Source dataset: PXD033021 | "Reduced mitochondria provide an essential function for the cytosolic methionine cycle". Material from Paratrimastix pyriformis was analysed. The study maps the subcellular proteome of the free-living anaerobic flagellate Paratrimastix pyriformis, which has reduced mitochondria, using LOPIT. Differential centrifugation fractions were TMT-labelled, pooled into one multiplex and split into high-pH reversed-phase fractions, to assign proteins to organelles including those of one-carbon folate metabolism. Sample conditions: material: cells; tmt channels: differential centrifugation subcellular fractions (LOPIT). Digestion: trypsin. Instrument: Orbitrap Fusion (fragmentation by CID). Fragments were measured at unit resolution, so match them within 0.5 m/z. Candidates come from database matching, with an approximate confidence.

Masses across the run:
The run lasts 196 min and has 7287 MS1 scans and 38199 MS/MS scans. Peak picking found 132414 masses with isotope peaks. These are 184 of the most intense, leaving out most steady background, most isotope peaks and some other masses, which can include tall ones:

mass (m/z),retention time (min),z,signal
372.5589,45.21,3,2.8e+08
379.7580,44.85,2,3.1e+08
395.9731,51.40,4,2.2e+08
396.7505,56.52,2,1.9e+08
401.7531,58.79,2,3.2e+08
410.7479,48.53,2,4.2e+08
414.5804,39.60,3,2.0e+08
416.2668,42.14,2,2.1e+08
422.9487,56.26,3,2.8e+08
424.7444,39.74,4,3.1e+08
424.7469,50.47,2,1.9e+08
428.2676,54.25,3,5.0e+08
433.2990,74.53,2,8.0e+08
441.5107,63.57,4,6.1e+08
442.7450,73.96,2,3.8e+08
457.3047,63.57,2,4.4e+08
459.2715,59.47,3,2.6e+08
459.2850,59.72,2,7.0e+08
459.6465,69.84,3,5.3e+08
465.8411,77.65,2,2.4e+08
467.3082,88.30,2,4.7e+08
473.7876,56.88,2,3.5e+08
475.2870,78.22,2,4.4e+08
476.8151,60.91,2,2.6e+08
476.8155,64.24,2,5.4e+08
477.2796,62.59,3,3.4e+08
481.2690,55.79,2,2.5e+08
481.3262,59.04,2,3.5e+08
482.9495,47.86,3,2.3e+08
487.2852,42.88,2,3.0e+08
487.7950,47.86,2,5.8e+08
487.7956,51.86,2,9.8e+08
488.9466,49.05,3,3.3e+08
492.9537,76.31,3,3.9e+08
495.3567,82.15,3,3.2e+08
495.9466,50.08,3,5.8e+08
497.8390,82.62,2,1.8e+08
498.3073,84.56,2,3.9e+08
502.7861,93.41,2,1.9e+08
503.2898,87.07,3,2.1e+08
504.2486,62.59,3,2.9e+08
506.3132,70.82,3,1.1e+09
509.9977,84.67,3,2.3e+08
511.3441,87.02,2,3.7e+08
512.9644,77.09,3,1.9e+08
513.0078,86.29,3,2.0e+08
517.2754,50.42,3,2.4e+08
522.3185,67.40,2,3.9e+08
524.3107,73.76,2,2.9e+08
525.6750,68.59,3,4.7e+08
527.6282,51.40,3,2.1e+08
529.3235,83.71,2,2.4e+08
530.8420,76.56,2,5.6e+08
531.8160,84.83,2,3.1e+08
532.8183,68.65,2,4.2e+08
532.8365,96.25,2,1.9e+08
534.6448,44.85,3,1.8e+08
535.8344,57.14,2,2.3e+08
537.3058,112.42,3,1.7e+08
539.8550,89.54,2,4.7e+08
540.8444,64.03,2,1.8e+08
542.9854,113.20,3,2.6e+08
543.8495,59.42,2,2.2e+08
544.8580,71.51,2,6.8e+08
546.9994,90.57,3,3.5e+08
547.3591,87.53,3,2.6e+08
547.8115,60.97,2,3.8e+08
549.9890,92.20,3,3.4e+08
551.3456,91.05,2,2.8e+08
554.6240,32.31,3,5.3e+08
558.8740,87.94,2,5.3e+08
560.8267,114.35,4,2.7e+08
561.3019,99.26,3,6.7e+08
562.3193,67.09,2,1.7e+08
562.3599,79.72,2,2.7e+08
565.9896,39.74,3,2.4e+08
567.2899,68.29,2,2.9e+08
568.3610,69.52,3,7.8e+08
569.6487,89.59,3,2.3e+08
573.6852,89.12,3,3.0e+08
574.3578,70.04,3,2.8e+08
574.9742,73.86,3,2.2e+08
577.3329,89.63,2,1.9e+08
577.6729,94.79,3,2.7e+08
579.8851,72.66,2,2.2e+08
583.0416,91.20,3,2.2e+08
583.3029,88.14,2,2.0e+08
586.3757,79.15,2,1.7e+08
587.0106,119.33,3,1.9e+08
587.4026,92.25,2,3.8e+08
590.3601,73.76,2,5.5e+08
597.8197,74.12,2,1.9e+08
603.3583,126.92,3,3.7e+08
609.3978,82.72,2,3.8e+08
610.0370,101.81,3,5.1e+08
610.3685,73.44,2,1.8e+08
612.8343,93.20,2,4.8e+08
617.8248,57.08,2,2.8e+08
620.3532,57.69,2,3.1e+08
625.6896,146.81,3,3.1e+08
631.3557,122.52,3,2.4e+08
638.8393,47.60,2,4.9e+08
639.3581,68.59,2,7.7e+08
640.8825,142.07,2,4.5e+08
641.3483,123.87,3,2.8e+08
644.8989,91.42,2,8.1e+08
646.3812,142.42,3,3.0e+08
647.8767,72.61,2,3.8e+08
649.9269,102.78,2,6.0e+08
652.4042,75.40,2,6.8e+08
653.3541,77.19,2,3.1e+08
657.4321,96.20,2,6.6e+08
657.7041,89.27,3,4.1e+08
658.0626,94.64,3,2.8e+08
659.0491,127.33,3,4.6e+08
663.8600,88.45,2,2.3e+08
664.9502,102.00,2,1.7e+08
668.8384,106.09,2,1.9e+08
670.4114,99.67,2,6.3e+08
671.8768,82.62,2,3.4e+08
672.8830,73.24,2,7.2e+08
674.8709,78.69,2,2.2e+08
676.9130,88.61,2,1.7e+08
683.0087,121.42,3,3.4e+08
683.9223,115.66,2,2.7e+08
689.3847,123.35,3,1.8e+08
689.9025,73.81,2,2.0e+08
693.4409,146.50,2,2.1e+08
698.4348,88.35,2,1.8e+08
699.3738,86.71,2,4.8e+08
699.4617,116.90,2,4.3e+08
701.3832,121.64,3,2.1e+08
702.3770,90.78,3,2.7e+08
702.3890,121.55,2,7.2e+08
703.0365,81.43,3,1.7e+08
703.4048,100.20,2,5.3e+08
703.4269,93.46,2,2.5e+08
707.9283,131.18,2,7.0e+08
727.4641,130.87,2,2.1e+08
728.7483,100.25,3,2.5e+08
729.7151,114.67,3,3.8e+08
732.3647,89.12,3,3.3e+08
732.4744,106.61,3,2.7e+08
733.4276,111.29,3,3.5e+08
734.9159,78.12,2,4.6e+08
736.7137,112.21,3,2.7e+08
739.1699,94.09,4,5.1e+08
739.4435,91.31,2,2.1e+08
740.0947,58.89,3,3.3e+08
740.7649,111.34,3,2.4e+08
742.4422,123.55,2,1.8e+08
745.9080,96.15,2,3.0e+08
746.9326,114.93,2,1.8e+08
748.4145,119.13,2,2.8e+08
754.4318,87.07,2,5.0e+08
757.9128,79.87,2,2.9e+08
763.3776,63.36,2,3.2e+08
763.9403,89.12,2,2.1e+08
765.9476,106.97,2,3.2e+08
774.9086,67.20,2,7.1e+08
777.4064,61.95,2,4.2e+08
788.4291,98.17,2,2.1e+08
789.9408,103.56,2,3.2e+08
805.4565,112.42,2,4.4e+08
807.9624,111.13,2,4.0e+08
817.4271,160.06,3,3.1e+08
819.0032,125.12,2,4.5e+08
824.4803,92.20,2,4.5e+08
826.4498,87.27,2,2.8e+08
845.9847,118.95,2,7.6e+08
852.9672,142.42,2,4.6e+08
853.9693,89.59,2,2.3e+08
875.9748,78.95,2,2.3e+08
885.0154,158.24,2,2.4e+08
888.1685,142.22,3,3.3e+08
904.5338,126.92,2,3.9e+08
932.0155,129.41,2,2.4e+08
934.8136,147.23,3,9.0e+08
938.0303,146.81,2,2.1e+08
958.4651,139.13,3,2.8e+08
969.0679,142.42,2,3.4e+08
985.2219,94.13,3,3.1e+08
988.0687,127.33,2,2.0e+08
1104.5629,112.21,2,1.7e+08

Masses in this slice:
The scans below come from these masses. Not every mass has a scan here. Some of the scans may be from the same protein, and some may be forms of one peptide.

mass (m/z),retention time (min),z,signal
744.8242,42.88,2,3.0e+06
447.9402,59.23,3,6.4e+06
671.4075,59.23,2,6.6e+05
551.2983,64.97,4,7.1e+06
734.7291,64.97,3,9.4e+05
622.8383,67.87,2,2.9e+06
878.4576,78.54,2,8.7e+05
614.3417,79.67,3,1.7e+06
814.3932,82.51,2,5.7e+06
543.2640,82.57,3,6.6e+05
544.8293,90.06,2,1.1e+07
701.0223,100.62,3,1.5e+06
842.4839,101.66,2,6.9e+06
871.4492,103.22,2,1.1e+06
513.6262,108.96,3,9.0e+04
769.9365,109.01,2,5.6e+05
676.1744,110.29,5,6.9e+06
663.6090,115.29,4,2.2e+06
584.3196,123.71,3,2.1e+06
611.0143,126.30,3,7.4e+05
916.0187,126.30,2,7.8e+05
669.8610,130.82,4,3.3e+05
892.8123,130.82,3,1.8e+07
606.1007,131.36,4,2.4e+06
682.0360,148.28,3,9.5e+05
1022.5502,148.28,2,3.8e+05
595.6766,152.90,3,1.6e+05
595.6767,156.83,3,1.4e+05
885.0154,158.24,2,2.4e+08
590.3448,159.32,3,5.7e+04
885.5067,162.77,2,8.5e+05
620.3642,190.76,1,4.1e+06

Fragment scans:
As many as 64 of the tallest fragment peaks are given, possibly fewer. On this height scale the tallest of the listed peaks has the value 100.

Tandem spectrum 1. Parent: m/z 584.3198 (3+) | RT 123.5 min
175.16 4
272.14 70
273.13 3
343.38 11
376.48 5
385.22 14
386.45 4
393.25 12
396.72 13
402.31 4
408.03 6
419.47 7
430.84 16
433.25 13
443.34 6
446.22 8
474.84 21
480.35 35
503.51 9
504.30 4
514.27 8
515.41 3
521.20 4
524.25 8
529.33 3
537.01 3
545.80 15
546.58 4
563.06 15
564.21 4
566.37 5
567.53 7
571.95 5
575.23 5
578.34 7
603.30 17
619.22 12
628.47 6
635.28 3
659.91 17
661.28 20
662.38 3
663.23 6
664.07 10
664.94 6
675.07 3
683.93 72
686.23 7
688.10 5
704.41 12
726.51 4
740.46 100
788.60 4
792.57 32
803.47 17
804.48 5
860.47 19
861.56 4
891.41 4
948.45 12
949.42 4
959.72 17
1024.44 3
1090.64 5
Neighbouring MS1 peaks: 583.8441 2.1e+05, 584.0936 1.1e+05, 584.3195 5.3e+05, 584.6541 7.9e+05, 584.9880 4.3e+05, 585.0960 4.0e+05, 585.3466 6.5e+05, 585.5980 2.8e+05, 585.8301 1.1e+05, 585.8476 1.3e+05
Annotated peaks:
175.16,y1 +R
272.14,y2 +P
385.22,y3 +L
514.27,y4 +E
661.28,y5 +M(+15.99)
396.72,y6^2 +M
891.41,y7 +V
446.22,y7^2
948.45,y8 +G
474.84,y8^2
524.25,y9^2 +V
343.38,b1 +(+229.16)-I
603.30,b3 +PY
704.41,b4 +T
803.47,b5 +V
860.47,b6 +G
430.84,b6^2
480.35,b7^2 +V
1090.64,b8 +M
545.80,b8^2
619.22,b9^2 +M(+15.99)
683.93,b10^2 +E
740.46,b11^2 +L
515.41,y4+i
662.38,y5+i
804.48,b5+i
861.56,b6+i
949.42,y8+i
Sequence: (+229.16)-IPYTVGVMM(+15.99)ELPR - 99%
Source protein: Pyruvate, phosphate dikinase (PPDK, A0SNX6)

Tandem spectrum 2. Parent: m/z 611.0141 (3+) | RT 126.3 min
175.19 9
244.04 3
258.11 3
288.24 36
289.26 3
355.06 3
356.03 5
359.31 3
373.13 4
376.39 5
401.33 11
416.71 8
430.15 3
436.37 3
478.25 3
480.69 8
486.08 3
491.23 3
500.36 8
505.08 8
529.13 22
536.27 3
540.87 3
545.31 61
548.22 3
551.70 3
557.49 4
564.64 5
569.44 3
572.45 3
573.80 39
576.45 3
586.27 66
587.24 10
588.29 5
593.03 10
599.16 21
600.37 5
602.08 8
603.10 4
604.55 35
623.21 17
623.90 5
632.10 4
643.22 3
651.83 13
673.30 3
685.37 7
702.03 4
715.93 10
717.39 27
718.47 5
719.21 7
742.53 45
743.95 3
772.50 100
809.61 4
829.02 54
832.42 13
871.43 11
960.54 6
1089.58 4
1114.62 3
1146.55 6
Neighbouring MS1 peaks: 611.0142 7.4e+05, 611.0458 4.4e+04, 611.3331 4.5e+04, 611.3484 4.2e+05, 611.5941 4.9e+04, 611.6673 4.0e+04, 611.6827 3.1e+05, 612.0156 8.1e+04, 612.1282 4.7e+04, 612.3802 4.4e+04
Annotated peaks:
175.19,y1 +R
288.24,y2 +I
401.33,y3 +L
529.13,y4 +Q
586.27,y5 +G
685.37,y6 +V
742.53,y7 +G
871.43,y8 +E
436.37,y8^2
500.36,y9^2 +Q
1114.62,y10 +D
604.55,b3 +(+229.16)-FQV
717.39,b4 +L
832.42,b5 +D
416.71,b5^2
960.54,b6 +Q
1089.58,b7 +E
545.31,b7^2
1146.55,b8 +G
573.80,b8^2
623.21,b9^2 +V
651.83,b10^2 +G
715.93,b11^2 +Q
772.50,b12^2 +L
829.02,b13^2 +I
576.45,a3
587.24,y5+i
718.47,b4+i
Sequence: (+229.16)-FQVLDQEGVGQLIR - 99%
Source protein: Pyruvate, phosphate dikinase (PPDK, A0SNX6)

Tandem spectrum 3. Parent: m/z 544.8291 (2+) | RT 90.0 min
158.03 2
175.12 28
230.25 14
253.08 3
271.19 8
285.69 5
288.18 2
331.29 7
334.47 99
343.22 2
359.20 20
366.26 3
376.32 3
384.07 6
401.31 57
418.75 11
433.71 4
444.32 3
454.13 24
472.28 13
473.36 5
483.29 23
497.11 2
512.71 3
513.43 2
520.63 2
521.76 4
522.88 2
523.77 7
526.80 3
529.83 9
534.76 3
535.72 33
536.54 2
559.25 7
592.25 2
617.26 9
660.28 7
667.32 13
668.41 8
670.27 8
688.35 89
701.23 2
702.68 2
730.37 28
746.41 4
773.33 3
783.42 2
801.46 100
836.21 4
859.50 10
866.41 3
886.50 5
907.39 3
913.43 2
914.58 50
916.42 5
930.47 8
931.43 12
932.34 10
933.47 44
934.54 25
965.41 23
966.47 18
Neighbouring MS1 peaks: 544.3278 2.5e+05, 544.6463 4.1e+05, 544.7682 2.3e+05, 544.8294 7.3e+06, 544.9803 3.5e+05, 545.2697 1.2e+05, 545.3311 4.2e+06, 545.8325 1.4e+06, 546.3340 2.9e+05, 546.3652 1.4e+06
Annotated peaks:
175.12,y1 +R
288.18,y2 +I
401.31,y3 +L
617.26,y5 +SE
730.37,y6 +L
359.20,b1 +(+229.16)-E
472.28,b2 +L
559.25,b3 +S
688.35,b4 +E
801.46,b5 +L
914.58,b6 +I
158.03,y1-17
271.19,y2-17
454.13,b2-18
670.27,b4-18
783.42,b5-18
331.29,a1
444.32,a2
886.50,a6
535.72,prec-18^2
473.36,b2+i
Sequence: (+229.16)-ELSELIR - 99%
Source protein: Histone deacetylase complex subunit SAP18 (PAPYR_3402, A0ABQ8UQ20)

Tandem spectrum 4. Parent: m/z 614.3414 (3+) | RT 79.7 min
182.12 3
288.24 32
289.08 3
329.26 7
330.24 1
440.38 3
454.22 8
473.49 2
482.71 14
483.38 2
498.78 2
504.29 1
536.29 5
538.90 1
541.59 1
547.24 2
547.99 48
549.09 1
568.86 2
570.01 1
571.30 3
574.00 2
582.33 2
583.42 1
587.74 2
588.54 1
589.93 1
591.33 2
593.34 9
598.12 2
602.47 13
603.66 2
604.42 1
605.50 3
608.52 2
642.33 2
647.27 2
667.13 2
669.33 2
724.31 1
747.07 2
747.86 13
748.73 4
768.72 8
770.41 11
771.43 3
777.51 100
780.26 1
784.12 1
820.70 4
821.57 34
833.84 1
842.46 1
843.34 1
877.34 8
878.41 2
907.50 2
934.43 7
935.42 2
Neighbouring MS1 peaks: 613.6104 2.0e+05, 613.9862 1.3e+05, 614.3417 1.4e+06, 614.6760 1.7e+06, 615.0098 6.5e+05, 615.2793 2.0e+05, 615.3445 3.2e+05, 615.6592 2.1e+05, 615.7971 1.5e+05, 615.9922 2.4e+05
Annotated peaks:
288.24,y2 +IR
877.34,y7
934.43,y8 +G
536.29,y9^2 +H
571.30,b3 +(+229.16)-ELV
770.41,b5 +AQ
907.50,b6 +H
482.71,b7^2 +G
587.74,b9^2 +PI
669.33,b10^2 +Y
777.51,b12^2 +TD
454.22,b2-18 or b6^2
768.72,b12-18^2 or b12-17^2
771.43,b5+i
878.41,y7+i
935.42,y8+i
Sequence: (+229.16)-ELVAQHGPIYTDIR - 99%
Source protein: Uncharacterized protein (PAPYR_4566, A0ABQ8UJV8)

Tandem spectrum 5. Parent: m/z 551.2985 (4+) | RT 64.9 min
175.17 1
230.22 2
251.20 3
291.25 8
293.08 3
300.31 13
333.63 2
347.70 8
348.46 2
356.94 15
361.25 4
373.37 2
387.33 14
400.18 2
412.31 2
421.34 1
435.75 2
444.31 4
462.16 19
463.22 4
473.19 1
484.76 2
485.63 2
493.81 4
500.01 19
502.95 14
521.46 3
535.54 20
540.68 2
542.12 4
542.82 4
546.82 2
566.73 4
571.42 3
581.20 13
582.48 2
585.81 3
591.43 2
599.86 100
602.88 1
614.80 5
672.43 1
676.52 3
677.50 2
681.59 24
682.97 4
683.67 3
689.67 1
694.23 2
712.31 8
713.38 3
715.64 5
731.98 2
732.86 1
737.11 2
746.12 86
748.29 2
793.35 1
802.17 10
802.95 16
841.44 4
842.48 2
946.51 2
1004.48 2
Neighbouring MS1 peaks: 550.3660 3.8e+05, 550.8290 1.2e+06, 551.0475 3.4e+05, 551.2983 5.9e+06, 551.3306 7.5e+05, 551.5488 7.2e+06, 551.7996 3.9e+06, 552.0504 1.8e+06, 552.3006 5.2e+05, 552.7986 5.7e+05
Annotated peaks:
361.25,y2 +WR
462.16,y3 +T
300.31,y4^2 +H
712.31,y5 +I
356.94,y5^2
841.44,y6 +E
1004.48,y7 +Y
502.95,y7^2
715.64,y11^2
387.33,b3^2 +(+229.16)-GK(+229.16)E
435.75,b4^2 +P
500.01,b5^2 +Q
535.54,b6^2 +A
599.86,b7^2 +E
681.59,b8^2 +Y
746.12,b9^2 +E
802.17,b10^2 +I
444.31,y3-18
581.20,y4-18 or b11^3
463.22,y3+i
713.38,y5+i
842.48,y6+i
Sequence: (+229.16)-GK(+229.16)EPQAEYEIHTWR - 99%
Source protein: Histone deacetylase complex subunit SAP18 (PAPYR_3402, A0ABQ8UQ20)

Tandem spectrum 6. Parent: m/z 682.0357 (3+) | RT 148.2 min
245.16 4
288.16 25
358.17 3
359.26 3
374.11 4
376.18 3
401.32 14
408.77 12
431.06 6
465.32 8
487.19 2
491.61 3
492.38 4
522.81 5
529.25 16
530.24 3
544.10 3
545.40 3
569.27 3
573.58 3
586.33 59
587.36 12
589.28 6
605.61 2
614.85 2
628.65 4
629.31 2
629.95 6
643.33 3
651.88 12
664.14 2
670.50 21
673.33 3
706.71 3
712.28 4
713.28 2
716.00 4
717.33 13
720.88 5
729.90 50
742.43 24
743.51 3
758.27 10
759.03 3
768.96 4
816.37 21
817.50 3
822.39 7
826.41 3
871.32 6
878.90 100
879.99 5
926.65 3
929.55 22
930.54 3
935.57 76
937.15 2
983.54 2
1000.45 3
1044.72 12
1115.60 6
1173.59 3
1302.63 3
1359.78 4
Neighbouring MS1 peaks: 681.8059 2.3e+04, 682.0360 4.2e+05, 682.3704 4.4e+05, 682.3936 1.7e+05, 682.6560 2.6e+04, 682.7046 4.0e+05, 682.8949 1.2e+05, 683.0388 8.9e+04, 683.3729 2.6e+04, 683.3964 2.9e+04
Compared with scan 2, this peptide measures about 213.06 Da heavier. Recurring here: scan 2's y2, y3, y4, y5 and y7. Shifted by that mass, divided by the ion's charge: scan 2's b6 to 1173.59 (b8 here), b7 to 1302.63 (b9 here), b7^2 to 651.88 (b9^2 here), b9^2 to 729.90 (b11^2 here), b10^2 to 758.27 (b12^2 here).
Annotated peaks:
288.16,y2 +IR
401.32,y3 +L
529.25,y4 +Q
586.33,y5 +G
742.43,y7 +GV
1000.45,y9 +Q(+0.98)E
1115.60,y10 +D
589.28,b3 +(+229.16)-DPF
717.33,b4 +Q
816.37,b5 +V
408.77,b5^2
929.55,b6 +L
1173.59,b8 +DQ(+0.98)
1302.63,b9 +E
651.88,b9^2
729.90,b11^2 +GV
758.27,b12^2 +G
822.39,b13^2 +Q
878.90,b14^2 +L
935.57,b15^2 +I
569.27,y5-17
720.88,b11-18^2
530.24,y4+i
743.51,y7+i
817.50,b5+i
930.54,b6+i
Sequence: (+229.16)-DPFQVLDQ(+0.98)EGVGQLIR - 99%
Source protein: Pyruvate, phosphate dikinase (PPDK, A0SNX6)

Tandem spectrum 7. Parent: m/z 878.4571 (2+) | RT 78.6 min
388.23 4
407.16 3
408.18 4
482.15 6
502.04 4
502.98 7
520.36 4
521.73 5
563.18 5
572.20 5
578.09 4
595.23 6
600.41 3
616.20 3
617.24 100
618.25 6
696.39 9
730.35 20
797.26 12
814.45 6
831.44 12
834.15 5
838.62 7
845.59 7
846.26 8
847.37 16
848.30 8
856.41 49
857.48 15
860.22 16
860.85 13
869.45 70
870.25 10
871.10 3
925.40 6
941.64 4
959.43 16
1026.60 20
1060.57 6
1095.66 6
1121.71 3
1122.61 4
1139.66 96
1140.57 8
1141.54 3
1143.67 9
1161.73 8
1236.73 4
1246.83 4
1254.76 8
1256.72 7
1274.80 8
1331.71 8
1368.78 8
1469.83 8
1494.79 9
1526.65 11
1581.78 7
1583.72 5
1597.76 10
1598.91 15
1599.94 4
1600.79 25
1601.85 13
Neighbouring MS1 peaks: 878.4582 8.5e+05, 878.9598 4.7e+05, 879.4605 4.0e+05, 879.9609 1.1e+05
Annotated peaks:
482.15,y4
595.23,y5 +L
696.39,y6 +T
797.26,y7 +T
925.40,y8 +Q
1026.60,y9 +T
1139.66,y10 +L
1254.76,y11 +D
1368.78,y12 +N
1469.83,y13 +T
388.23,b2 +(+229.16)-GT
617.24,b4 +ND
730.35,b5 +L
831.44,b6 +T
959.43,b7 +Q
1060.57,b8 +T
1161.73,b9 +T
1274.80,b10 +L
1331.71,b11 +G
1494.79,b12 +Y
1581.78,b13 +S
407.16,y3-18
408.18,y3-17
1121.71,y10-18
1122.61,y10-17
1236.73,y11-18
600.41,b4-17
814.45,b6-17
941.64,b7-18
1143.67,b9-18
1256.72,b10-18
869.45,prec-18^2
618.25,b4+i
1140.57,y10+i
Sequence: (+229.16)-GTNDLTQTTLGYSR - 99%
Source protein: Pyruvate, phosphate dikinase (PPDK, A0SNX6)

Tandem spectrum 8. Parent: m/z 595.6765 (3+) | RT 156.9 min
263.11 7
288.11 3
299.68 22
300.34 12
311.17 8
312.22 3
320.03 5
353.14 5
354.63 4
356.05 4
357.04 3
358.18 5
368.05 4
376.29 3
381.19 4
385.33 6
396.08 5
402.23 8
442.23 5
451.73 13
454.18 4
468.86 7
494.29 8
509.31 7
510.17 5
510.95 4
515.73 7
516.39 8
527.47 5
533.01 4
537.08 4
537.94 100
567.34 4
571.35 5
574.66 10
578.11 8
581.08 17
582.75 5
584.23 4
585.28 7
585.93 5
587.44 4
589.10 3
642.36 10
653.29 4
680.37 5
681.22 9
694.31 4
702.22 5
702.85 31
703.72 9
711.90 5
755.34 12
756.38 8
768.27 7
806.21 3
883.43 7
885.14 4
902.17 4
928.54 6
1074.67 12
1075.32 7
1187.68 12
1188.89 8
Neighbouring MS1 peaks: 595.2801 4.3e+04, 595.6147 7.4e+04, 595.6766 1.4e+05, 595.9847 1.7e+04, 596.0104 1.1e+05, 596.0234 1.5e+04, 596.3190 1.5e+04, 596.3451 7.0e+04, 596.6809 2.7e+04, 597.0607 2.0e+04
Annotated peaks:
288.11,y2 +IR
402.23,y3 +N
299.68,y5^2 +PV
883.43,y8 +DGL
442.23,y8^2
515.73,y9^2 +M(+15.99)
527.47,b3 +(+229.16)-ALL
642.36,b4 +D
755.34,b5 +I
451.73,b6^2 +M(+15.99)
1074.67,b8 +DG
537.94,b8^2
1187.68,b9 +L
Sequence: (+229.16)-ALLDIM(+15.99)DGLPVNIR - 50%; or (+229.16)-AILDIM(+15.99)DGLPVNIR - 50%
The I/L forms fit the peaks equally well.
Source protein: Pyruvate, phosphate dikinase (PPDK, A0SNX6)

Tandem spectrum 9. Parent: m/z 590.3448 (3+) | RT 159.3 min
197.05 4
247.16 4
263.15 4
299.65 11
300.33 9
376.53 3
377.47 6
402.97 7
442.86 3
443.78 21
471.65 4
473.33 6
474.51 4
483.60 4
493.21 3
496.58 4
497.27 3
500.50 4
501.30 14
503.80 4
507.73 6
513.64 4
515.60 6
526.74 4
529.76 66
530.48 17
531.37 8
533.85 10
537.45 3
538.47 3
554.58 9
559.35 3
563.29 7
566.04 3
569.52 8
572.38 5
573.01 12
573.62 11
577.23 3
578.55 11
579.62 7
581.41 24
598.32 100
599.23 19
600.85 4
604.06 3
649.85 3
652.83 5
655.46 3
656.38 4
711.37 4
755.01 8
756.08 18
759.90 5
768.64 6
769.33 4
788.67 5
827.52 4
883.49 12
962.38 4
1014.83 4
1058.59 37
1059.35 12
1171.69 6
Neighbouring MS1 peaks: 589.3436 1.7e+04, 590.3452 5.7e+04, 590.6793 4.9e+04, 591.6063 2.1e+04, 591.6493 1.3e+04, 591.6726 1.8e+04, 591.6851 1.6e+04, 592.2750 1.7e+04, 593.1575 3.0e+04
Annotated peaks:
501.30,y4
598.32,y5 +P
299.65,y5^2
711.37,y6 +L
883.49,y8 +DG
507.73,y9^2 +M
443.78,b6^2
1058.59,b8 +DG
529.76,b8^2
1171.69,b9 +L
581.41,y5-17
599.23,y5+i
Sequence: (+229.16)-ALLDIMDGLPVNIR - 45%; or (+229.16)-AILDIMDGLPVNIR - 45%
The I/L forms fit the peaks equally well.
Source protein: Pyruvate, phosphate dikinase (PPDK, A0SNX6)

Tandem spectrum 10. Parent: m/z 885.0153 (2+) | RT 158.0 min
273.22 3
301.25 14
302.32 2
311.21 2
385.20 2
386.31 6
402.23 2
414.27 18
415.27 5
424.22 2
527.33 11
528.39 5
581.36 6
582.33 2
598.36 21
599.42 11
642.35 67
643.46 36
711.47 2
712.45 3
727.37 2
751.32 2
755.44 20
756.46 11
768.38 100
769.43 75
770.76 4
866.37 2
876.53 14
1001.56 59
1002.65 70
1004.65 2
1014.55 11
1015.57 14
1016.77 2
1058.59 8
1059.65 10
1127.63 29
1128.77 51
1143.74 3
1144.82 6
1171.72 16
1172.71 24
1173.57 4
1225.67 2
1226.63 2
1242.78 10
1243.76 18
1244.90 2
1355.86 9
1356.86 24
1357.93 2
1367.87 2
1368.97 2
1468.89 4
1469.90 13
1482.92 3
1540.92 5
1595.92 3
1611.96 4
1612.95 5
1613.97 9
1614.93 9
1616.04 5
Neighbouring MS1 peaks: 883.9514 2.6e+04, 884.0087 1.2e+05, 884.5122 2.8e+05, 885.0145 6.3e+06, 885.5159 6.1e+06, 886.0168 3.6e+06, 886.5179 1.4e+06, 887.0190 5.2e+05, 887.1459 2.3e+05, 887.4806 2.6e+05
Annotated peaks:
402.23,y3 +NIR
598.36,y5 +PV
711.47,y6 +L
768.38,y7 +G
1014.55,y9 +MD
1127.63,y10 +I
1242.78,y11 +D
1355.86,y12 +L
1468.89,y13 +L
301.25,b1 +(+229.16)-A
414.27,b2 +L
527.33,b3 +L
642.35,b4 +D
755.44,b5 +I
1001.56,b7 +MD
1058.59,b8 +G
1171.72,b9 +L
1367.87,b11 +PV
385.20,y3-17
581.36,y5-17
1225.67,y11-17
273.22,a1
386.31,a2
1143.74,a9
415.27,b2+i
582.33,y5-17+i
643.46,b4+i
756.46,b5+i
Sequence: (+229.16)-ALLDIMDGLPVNIR - 50%; or (+229.16)-AILDIMDGLPVNIR - 50%
The I/L forms fit the peaks equally well.
Source protein: Pyruvate, phosphate dikinase (PPDK, A0SNX6)

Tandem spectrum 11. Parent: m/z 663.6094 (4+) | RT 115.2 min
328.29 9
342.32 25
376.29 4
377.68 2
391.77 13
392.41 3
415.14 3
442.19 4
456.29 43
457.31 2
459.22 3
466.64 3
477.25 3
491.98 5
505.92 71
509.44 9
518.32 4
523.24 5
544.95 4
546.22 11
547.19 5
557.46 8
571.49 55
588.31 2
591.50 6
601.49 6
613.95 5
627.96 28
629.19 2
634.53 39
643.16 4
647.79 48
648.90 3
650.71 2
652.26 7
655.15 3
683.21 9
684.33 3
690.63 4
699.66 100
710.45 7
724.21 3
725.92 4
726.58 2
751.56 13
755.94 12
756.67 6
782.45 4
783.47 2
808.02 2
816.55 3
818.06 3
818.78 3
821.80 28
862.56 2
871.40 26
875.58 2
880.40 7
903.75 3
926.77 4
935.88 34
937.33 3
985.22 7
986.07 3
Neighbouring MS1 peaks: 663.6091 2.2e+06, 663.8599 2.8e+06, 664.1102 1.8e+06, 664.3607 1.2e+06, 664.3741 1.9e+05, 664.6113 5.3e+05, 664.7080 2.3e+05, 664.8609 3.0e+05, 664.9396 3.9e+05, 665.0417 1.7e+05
Annotated peaks:
523.24,y2 +M(+15.99)K(+229.16)
652.26,y3 +E
751.56,y4 +V
880.40,y5 +E
509.44,y6^2 +H
699.66,y10^2
755.94,y11^2 +I
821.80,y12^2 +M
871.40,y13^2 +V
935.88,y14^2 +E
415.14,b2 +(+229.16)-AN
546.22,b3 +M
683.21,b4 +H
342.32,b4^2
391.77,b5^2 +V
456.29,b6^2 +E
505.92,b7^2 +V
571.49,b8^2 +M
627.96,b9^2 +I
725.92,b11^2 +PV
634.53,b15^3
518.32,a3
547.19,b3+i
684.33,b4+i
Sequence: (+229.16)-ANMHVEVMIPVLAHEVEM(+15.99)K(+229.16) - 99%
Source protein: Pyruvate, phosphate dikinase (PPDK, A0SNX6)

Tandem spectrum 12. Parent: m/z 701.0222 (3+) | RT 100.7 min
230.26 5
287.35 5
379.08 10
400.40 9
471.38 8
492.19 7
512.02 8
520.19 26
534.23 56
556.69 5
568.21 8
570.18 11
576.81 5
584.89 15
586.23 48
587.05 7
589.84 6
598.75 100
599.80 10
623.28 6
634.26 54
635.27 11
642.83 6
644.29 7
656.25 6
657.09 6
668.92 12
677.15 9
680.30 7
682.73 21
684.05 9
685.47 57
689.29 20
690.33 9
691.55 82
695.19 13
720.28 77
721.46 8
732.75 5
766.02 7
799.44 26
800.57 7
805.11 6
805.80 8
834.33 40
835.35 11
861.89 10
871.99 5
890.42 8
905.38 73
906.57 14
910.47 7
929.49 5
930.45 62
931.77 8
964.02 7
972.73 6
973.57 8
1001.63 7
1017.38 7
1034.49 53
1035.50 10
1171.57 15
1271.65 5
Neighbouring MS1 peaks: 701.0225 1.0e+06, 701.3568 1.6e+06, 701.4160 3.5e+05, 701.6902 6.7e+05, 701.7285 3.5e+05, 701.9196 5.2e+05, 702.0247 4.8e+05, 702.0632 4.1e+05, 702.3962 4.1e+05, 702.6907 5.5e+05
Annotated peaks:
379.08,y3 +GFR
492.19,y4 +L
623.28,y5 +M
720.28,y6 +P
834.33,y7 +N
905.38,y8 +A
1034.49,y9 +E
1171.57,y10 +H
586.23,y10^2
471.38,b2 +(+229.16)-QL
570.18,b3 +V
685.47,b4 +D
799.44,b5 +N
400.40,b5^2
930.45,b6 +M
534.23,b7^2 +H
598.75,b8^2 +E
634.26,b9^2 +A
691.55,b10^2 +N
805.80,b12^2 +PM
861.89,b13^2 +L
890.42,b14^2 +G
964.02,b15^2 +F
1017.38,y9-17
642.83,y11-18^2
589.84,b8-18^2
682.73,b10-17^2 or b10-18^2
695.19,prec-18^3
721.46,y6+i
800.57,b5+i
835.35,y7+i
906.57,y8+i
1035.50,y9+i
Sequence: (+229.16)-QLVDNMHEANPMLGFR - 99%
Source protein: Pyruvate, phosphate dikinase (PPDK, A0SNX6)

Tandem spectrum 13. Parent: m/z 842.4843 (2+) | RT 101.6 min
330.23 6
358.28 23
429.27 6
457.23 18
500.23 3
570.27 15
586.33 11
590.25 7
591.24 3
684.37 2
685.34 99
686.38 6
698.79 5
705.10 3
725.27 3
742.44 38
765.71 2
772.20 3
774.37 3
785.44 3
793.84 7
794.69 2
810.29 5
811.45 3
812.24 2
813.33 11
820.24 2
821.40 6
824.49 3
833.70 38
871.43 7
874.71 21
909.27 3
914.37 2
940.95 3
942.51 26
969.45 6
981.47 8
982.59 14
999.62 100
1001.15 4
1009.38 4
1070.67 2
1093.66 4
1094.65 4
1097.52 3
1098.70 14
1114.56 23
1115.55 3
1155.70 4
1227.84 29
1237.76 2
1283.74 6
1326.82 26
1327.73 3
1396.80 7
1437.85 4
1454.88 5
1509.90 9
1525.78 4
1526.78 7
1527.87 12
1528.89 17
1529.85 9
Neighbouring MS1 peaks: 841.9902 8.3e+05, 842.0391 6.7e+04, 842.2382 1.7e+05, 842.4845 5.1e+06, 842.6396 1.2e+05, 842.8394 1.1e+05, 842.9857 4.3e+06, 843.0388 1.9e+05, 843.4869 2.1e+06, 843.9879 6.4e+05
Relative to scan 2, this peptide measures about 147.07 Da lighter. The peaks in common include that scan's y5, y7, y8 and y10. Shifted by that mass: that scan's b3 to 457.23 (b2 here), b4 to 570.27 (b3 here), b6 to 813.33 (b5 here), b7 to 942.51 (b6 here).
Annotated peaks:
586.33,y5
742.44,y7 +GV
871.43,y8 +E
999.62,y9 +Q
1114.56,y10 +D
1227.84,y11 +L
1326.82,y12 +V
358.28,b1 +(+229.16)-Q
457.23,b2 +V
570.27,b3 +L
813.33,b5 +DQ
942.51,b6 +E
1098.70,b8 +GV
1155.70,b9 +G
1283.74,b10 +Q
1396.80,b11 +L
1509.90,b12 +I
1097.52,y10-17
330.23,a1
429.27,a2
785.44,a5
1070.67,a8
685.34,y6 or b4
982.59,b7-17 or y9-17
833.70,prec-18^2
1115.55,y10+i
1327.73,y12+i
Sequence: (+229.16)-QVLDQEGVGQLIR - 99%
Source protein: Pyruvate, phosphate dikinase (PPDK, A0SNX6)

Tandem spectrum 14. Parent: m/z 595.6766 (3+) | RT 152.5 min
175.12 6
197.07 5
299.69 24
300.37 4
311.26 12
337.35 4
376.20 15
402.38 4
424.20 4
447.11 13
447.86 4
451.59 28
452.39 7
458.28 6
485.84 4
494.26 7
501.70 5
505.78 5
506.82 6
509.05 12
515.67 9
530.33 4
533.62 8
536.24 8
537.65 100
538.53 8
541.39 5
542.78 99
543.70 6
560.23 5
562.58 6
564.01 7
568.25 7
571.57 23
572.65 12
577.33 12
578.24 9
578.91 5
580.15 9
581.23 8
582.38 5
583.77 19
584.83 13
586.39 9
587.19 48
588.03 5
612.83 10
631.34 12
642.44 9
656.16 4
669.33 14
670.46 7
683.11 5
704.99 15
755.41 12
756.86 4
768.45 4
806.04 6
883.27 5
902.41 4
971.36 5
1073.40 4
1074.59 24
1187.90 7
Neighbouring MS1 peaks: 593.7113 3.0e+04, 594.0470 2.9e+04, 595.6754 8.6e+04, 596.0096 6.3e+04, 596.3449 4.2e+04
Annotated peaks:
175.12,y1 +R
402.38,y3 +NI
299.69,y5^2 +PV
768.45,y7 +GL
515.67,y9^2 +M(+15.99)D
642.44,b4
755.41,b5 +I
902.41,b6 +M(+15.99)
1074.59,b8 +DG
537.65,b8^2
806.04,b13^2
Sequence: (+229.16)-ALLDIM(+15.99)DGLPVNIR - 50%; or (+229.16)-AILDIM(+15.99)DGLPVNIR - 50%
The I/L forms fit the peaks equally well.
Source protein: Pyruvate, phosphate dikinase (PPDK, A0SNX6)

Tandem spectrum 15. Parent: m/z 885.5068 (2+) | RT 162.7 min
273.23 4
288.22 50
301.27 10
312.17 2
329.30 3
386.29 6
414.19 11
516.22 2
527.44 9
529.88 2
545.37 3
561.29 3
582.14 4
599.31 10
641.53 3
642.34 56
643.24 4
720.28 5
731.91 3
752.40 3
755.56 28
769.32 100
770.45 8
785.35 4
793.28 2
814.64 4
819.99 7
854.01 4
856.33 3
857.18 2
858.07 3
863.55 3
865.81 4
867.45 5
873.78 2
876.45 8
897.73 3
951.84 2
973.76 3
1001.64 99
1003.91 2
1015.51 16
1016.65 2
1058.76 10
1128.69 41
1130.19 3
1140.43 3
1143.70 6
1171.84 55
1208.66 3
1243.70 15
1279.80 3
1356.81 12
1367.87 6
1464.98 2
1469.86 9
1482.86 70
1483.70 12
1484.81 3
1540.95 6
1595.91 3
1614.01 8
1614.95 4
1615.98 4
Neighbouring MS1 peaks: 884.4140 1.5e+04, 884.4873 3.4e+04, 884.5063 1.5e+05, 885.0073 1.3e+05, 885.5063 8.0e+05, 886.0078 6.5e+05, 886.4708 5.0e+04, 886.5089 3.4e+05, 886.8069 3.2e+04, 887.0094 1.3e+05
Annotated peaks:
288.22,y2 +IR
599.31,y5 +PVN(+0.98)
769.32,y7 +GL
1015.51,y9 +MD
1128.69,y10 +I
1243.70,y11 +D
1356.81,y12 +L
1469.86,y13 +L
301.27,b1 +(+229.16)-A
414.19,b2 +L
527.44,b3 +L
642.34,b4 +D
755.56,b5 +I
1001.64,b7 +MD
1058.76,b8 +G
1171.84,b9 +L
1367.87,b11 +PV
1482.86,b12 +N(+0.98)
1595.91,b13 +I
752.40,y7-17
867.45,y8-17
1464.98,b12-18
273.23,a1
1143.70,a9
643.24,b4+i
770.45,y7+i
1016.65,y9+i
1483.70,b12+i
Sequence: (+229.16)-ALLDIMDGLPVN(+0.98)IR - 50%; or (+229.16)-AILDIMDGLPVN(+0.98)IR - 50%
The I/L forms fit the peaks equally well.
Source protein: Pyruvate, phosphate dikinase (PPDK, A0SNX6)

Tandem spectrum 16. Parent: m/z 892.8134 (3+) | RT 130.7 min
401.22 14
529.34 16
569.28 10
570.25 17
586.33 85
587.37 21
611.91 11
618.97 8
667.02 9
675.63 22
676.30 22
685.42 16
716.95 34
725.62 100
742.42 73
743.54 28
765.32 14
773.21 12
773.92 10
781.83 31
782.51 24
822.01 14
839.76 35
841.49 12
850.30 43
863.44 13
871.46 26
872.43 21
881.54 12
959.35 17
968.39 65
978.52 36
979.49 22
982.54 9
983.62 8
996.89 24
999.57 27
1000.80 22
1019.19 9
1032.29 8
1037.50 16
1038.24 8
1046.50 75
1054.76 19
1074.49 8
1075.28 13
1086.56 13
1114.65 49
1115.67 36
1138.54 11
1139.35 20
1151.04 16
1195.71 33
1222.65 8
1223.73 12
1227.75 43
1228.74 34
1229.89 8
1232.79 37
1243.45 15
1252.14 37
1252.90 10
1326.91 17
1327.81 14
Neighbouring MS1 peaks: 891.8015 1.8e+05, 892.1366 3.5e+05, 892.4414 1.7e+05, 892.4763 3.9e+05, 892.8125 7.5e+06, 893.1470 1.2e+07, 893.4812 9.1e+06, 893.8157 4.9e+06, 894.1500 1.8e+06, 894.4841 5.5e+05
Compared with scan 2, this peptide measures about 845.40 Da heavier. Recurring here: scan 2's y3, y4, y5, y6, y7, y8 and y10. Shifted by that mass, divided by the ion's charge: scan 2's b5^2 to 839.76 (b12^2 here), b7^2 to 968.39 (b14^2 here), b10^2 to 1074.49 (b17^2 here), b11^2 to 1138.54 (b18^2 here), b13^2 to 1252.14 (b20^2 here).
Annotated peaks:
401.22,y3 +LIR
529.34,y4 +Q
586.33,y5 +G
685.42,y6 +V
742.42,y7 +G
871.46,y8 +E
999.57,y9 +Q
1114.65,y10 +D
1227.75,y11 +L
850.30,y15^2
822.01,y19^3
863.44,b5
978.52,b6 +D
1222.65,b8 +PF
611.91,b8^2
725.62,b10^2 +QV
781.83,b11^2 +L
839.76,b12^2 +D
968.39,b14^2 +QE
1046.50,b16^2 +GV
1074.49,b17^2 +G
1138.54,b18^2 +Q
1252.14,b20^2 +LI
982.54,y9-17
587.37,y5+i
743.54,y7+i
979.49,b6+i
1115.67,y10+i
1228.74,y11+i
Sequence: NVYEK(+229.16)DPFQVLDQEGVGQLIR - 99%
Source protein: Pyruvate, phosphate dikinase (PPDK, A0SNX6)

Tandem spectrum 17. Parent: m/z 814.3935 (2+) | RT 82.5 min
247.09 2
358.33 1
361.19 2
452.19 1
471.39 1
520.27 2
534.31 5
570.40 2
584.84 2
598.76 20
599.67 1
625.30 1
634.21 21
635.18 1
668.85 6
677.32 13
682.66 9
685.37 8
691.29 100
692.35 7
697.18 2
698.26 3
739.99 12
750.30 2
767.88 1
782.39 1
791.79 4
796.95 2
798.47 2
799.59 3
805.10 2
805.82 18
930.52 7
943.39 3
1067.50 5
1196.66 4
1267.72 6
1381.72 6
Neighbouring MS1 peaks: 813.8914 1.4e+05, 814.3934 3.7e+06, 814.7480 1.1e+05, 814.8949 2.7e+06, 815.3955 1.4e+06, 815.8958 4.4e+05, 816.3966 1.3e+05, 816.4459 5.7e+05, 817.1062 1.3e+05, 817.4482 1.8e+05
Compared with scan 12, this peptide measures about 473.27 Da lighter. Recurring here: scan 12's b3, b4, b5, b6, b7^2, b8^2, b9^2 and b10^2. Moved by the same mass: scan 12's y6 to 247.09 (y2 here), y7 to 361.19 (y3 here), y10 to 698.26 (y6 here).
Annotated peaks:
247.09,y2 +PM
361.19,y3 +N
698.26,y6 +HEA
943.39,y8 +NM
570.40,b3 +(+229.16)-QLV
685.37,b4 +D
799.59,b5 +N
930.52,b6 +M
1067.50,b7 +H
534.31,b7^2
1196.66,b8 +E
598.76,b8^2
1267.72,b9 +A
634.21,b9^2
1381.72,b10 +N
691.29,b10^2
739.99,b11^2 +P
682.66,b10-18^2 or b10-17^2
Sequence: (+229.16)-QLVDNMHEANPM - 99%
Source protein: Pyruvate, phosphate dikinase (PPDK, A0SNX6)

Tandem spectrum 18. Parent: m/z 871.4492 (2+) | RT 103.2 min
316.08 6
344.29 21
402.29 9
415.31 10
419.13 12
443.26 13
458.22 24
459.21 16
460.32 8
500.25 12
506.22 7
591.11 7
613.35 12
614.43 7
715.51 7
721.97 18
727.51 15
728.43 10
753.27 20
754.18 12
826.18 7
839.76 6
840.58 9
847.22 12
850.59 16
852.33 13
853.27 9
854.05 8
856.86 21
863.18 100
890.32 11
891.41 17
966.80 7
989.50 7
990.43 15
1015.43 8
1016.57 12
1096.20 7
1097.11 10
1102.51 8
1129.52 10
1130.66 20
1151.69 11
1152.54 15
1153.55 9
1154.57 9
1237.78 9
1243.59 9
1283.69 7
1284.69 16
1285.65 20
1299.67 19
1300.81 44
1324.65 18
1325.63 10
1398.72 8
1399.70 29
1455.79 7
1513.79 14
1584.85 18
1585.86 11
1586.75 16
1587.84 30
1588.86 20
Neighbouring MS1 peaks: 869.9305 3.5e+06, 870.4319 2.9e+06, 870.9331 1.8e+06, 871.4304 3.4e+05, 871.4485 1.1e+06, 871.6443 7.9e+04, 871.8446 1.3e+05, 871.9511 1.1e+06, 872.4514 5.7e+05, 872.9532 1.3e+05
Annotated peaks:
506.22,y4
753.27,y6 +SC(+57.02)
852.33,y7 +V
1015.43,y8 +Y
1129.52,y9 +N
1299.67,y11 +GL
1398.72,y12 +V
344.29,b1 +(+229.16)-N
443.26,b2 +V
500.25,b3 +G
613.35,b4 +L
727.51,b5 +N
989.50,b7 +YV
402.29,y3-17
415.31,a2
754.18,y6+i
853.27,y7+i
Sequence: (+229.16)-NVGLNYVSC(+57.02)SPFR - 99%
Source protein: Pyruvate, phosphate dikinase (PPDK, A0SNX6)

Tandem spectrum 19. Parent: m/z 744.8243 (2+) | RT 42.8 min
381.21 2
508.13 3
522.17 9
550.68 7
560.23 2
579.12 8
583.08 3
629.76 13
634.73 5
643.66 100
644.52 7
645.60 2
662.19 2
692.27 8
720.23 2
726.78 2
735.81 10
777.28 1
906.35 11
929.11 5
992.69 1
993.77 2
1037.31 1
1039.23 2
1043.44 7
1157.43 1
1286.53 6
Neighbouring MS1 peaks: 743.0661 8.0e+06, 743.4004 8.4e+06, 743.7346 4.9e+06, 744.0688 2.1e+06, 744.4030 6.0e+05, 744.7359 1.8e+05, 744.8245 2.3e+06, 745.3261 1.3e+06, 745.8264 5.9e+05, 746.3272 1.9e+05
Annotated peaks:
583.08,y6
560.23,b3 +(+229.16)-C(+57.02)GI
720.23,b4 +C(+57.02)
777.28,b5 +G
906.35,b6 +E
1043.44,b7 +H
1157.43,b9 +GG
579.12,b9^2
1286.53,b10 +E
643.66,b10^2
634.73,b10-18^2
692.27,a4
522.17,b7^2 or y10^2
735.81,prec-18^2
Sequence: (+229.16)-C(+57.02)GIC(+57.02)GEHGGEPS - 99%
Source protein: Pyruvate, phosphate dikinase (PPDK, A0SNX6)

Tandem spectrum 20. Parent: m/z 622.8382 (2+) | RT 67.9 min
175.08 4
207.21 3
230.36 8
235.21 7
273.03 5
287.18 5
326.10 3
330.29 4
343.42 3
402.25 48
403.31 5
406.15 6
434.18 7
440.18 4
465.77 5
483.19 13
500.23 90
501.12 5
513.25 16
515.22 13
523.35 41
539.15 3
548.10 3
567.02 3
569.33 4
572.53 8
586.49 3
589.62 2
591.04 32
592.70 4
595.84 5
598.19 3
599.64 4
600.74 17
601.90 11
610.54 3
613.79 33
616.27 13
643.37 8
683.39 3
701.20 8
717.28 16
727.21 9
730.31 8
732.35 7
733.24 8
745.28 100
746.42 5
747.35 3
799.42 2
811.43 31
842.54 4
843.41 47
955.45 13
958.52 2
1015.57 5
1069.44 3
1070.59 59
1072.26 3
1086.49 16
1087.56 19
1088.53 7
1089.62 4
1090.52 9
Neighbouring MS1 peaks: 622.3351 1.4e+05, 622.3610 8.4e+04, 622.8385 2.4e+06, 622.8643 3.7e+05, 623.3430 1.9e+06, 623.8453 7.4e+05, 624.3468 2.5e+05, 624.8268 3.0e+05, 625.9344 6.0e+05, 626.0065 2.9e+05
Annotated peaks:
175.08,y1 +R
500.23,y4 +PID
730.31,y6 +TE
843.41,y7 +L
958.52,y8 +D
287.18,b1 +(+229.16)-G
402.25,b2 +D
515.22,b3 +L
616.27,b4 +T
745.28,b5 +E
842.54,b6 +P
955.45,b7 +I
1070.59,b8 +D
273.03,y2-17
483.19,y4-17
598.19,b4-18
727.21,b5-18
717.28,a5
613.79,prec-18^2
501.12,y4+i
746.42,b5+i
Sequence: (+229.16)-GDLTEPIDR - 99%
Source protein: Short chain dehydrogenase (PAPYR_1400, A0ABQ8UXV2)

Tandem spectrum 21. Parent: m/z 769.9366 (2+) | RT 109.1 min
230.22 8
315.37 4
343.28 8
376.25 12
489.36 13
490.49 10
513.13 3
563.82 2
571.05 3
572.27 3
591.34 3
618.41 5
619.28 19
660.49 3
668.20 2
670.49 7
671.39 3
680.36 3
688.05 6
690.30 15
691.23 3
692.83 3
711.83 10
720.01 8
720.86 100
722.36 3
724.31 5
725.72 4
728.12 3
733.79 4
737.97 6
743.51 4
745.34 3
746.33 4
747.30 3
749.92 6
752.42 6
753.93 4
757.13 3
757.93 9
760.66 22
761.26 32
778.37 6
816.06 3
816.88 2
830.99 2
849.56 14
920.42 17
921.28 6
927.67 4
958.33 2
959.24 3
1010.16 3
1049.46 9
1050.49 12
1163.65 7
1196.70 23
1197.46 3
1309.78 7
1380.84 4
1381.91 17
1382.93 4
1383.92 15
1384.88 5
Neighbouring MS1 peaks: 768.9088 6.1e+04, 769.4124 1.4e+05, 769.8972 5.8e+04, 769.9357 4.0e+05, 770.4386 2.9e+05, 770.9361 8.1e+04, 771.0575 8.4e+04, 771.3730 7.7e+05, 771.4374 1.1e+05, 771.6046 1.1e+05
Annotated peaks:
376.25,y1 +K(+229.16)
489.36,y2 +L
618.41,y3 +E
778.37,y4 +C(+57.02)
849.56,y5 +A
920.42,y6 +A
1049.46,y7 +E
1196.70,y8 +F
343.28,b1 +(+229.16)-I
619.28,b3 +FE
690.30,b4 +A
1050.49,b7 +AC(+57.02)E
1163.65,b8 +L
743.51,b5-18
315.37,a1
591.34,a3
761.26,prec-18^2
691.23,b4+i
Sequence: (+229.16)-IFEAAC(+57.02)ELK(+229.16) - 99%
Source protein: Pyruvate, phosphate dikinase (PPDK, A0SNX6)

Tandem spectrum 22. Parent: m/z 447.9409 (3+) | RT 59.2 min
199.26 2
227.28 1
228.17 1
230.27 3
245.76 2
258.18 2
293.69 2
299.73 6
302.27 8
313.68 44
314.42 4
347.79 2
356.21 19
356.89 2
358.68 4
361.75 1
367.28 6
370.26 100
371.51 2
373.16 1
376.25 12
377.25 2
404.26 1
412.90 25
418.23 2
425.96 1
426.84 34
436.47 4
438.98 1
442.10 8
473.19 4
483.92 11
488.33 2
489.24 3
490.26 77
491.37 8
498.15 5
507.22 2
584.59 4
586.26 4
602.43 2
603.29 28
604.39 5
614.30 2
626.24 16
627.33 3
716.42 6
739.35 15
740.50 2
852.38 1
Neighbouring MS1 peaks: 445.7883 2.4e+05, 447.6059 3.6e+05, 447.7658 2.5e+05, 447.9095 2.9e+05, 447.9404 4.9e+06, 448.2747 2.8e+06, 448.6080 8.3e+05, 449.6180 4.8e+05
Annotated peaks:
376.25,y1 +K(+229.16)
489.24,y2 +I
603.29,y3 +N
739.35,b5
370.26,b5^2
426.84,b6^2 +N
483.92,b7^2 +I
586.26,y3-17
418.23,b6-18^2
377.25,y1+i
604.39,y3+i
Sequence: (+229.16)-VMAAHNIK(+229.16) - 99%
Source protein: Pyruvate, phosphate dikinase (PPDK, A0SNX6)

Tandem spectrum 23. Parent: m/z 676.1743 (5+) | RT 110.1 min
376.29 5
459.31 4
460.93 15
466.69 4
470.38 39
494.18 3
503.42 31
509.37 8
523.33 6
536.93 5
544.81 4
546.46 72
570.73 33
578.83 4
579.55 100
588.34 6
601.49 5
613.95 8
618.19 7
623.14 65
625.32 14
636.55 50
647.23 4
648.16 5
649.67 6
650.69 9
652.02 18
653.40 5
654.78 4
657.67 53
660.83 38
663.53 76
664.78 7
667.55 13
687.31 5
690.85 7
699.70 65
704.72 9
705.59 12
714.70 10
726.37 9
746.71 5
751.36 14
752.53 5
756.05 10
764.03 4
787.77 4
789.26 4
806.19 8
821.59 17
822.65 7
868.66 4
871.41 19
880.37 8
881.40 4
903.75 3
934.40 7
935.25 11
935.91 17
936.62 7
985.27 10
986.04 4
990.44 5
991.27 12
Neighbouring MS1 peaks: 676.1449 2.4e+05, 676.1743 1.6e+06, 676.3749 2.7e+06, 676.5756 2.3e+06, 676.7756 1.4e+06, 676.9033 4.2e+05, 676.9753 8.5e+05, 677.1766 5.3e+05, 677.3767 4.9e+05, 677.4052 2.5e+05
Compared with scan 11, this peptide measures about 725.43 Da heavier. Shared peaks include that scan's y4, y5, y6^2, y10^2, y11^2, y12^2, y13^2 and y14^2. Moved by the same mass, divided by the ion's charge: scan 11's b7^2 to 868.66 (b12^2 here).
Annotated peaks:
523.33,y2 +M(+15.99)K(+229.16)
751.36,y4 +VE
880.37,y5 +E
509.37,y6^2 +H
699.70,y10^2
756.05,y11^2 +I
821.59,y12^2 +M
871.41,y13^2 +V
935.91,y14^2 +E
985.27,y15^2 +V
570.73,b7^2
636.55,b8^2 +M
868.66,b12^2
579.55,b12^3
623.14,b13^3 +M
660.83,b14^3 +I
726.37,b16^3 +PV
752.53,y4+i
881.40,y5+i
Sequence: (+229.16)-AEK(+229.16)PAANMHVEVMIPVLAHEVEM(+15.99)K(+229.16) - 99%
Source protein: Pyruvate, phosphate dikinase (PPDK, A0SNX6)

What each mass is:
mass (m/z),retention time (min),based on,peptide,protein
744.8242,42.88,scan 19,(+229.16)-C(+57.02)GIC(+57.02)GEHGGEPS,PPDK
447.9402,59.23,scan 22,(+229.16)-VMAAHNIK(+229.16),PPDK
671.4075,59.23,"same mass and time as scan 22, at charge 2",(+229.16)-VMAAHNIK(+229.16),PPDK
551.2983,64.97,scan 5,(+229.16)-GK(+229.16)EPQAEYEIHTWR,Histone deacetylase complex subunit SAP18 (A0ABQ8UQ20)
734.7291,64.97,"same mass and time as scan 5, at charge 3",(+229.16)-GK(+229.16)EPQAEYEIHTWR,Histone deacetylase complex subunit SAP18 (A0ABQ8UQ20)
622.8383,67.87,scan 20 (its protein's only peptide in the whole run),(+229.16)-GDLTEPIDR,Short chain dehydrogenase (A0ABQ8UXV2) (rests on one peptide)
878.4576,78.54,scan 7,(+229.16)-GTNDLTQTTLGYSR,PPDK
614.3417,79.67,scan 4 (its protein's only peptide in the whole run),(+229.16)-ELVAQHGPIYTDIR,Uncharacterized protein (A0ABQ8UJV8) (rests on one peptide)
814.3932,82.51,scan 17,(+229.16)-QLVDNMHEANPM,PPDK
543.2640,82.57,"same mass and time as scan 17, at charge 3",(+229.16)-QLVDNMHEANPM,PPDK
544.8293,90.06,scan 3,(+229.16)-ELSELIR,Histone deacetylase complex subunit SAP18 (A0ABQ8UQ20)
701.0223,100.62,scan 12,(+229.16)-QLVDNMHEANPMLGFR,PPDK
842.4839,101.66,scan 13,(+229.16)-QVLDQEGVGQLIR,PPDK
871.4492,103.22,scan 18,(+229.16)-NVGLNYVSC(+57.02)SPFR,PPDK
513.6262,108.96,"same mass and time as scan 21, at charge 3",(+229.16)-IFEAAC(+57.02)ELK(+229.16),PPDK
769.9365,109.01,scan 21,(+229.16)-IFEAAC(+57.02)ELK(+229.16),PPDK
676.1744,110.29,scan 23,(+229.16)-AEK(+229.16)PAANMHVEVMIPVLAHEVEM(+15.99)K(+229.16),PPDK
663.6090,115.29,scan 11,(+229.16)-ANMHVEVMIPVLAHEVEM(+15.99)K(+229.16),PPDK
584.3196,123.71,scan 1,(+229.16)-IPYTVGVMM(+15.99)ELPR,PPDK
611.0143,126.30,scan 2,(+229.16)-FQVLDQEGVGQLIR,PPDK
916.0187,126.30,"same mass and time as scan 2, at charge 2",(+229.16)-FQVLDQEGVGQLIR,PPDK
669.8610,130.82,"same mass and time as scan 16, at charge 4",NVYEK(+229.16)DPFQVLDQEGVGQLIR,PPDK
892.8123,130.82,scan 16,NVYEK(+229.16)DPFQVLDQEGVGQLIR,PPDK
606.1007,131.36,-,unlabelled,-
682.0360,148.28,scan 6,(+229.16)-DPFQVLDQ(+0.98)EGVGQLIR,PPDK
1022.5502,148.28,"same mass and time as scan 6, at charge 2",(+229.16)-DPFQVLDQ(+0.98)EGVGQLIR,PPDK
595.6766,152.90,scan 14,(+229.16)-ALLDIM(+15.99)DGLPVNIR (I or L uncertain),PPDK
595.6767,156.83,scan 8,(+229.16)-ALLDIM(+15.99)DGLPVNIR (I or L uncertain),PPDK
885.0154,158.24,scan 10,(+229.16)-ALLDIMDGLPVNIR (I or L uncertain),PPDK
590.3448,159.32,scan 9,(+229.16)-ALLDIMDGLPVNIR (I or L uncertain),PPDK
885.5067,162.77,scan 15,(+229.16)-ALLDIMDGLPVN(+0.98)IR (I or L uncertain),PPDK
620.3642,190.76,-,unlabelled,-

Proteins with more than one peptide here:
- Scans 1, 2, 6, 7, 8, 9, 10, 11, 12, 13, 14, 15, 16, 17, 18, 19, 21, 22 and 23: 15 peptides of Pyruvate, phosphate dikinase (PPDK, A0SNX6). These scans cover residues 599-612, 645-660, 679-711, 724-744, 762-775, 789-809, 824-835 and 842-854 of its 878 residues.
- Scans 3 and 5: 2 peptides of Histone deacetylase complex subunit SAP18 (PAPYR_3402, A0ABQ8UQ20). These scans cover residues 46-59 and 65-71 of its 139 residues.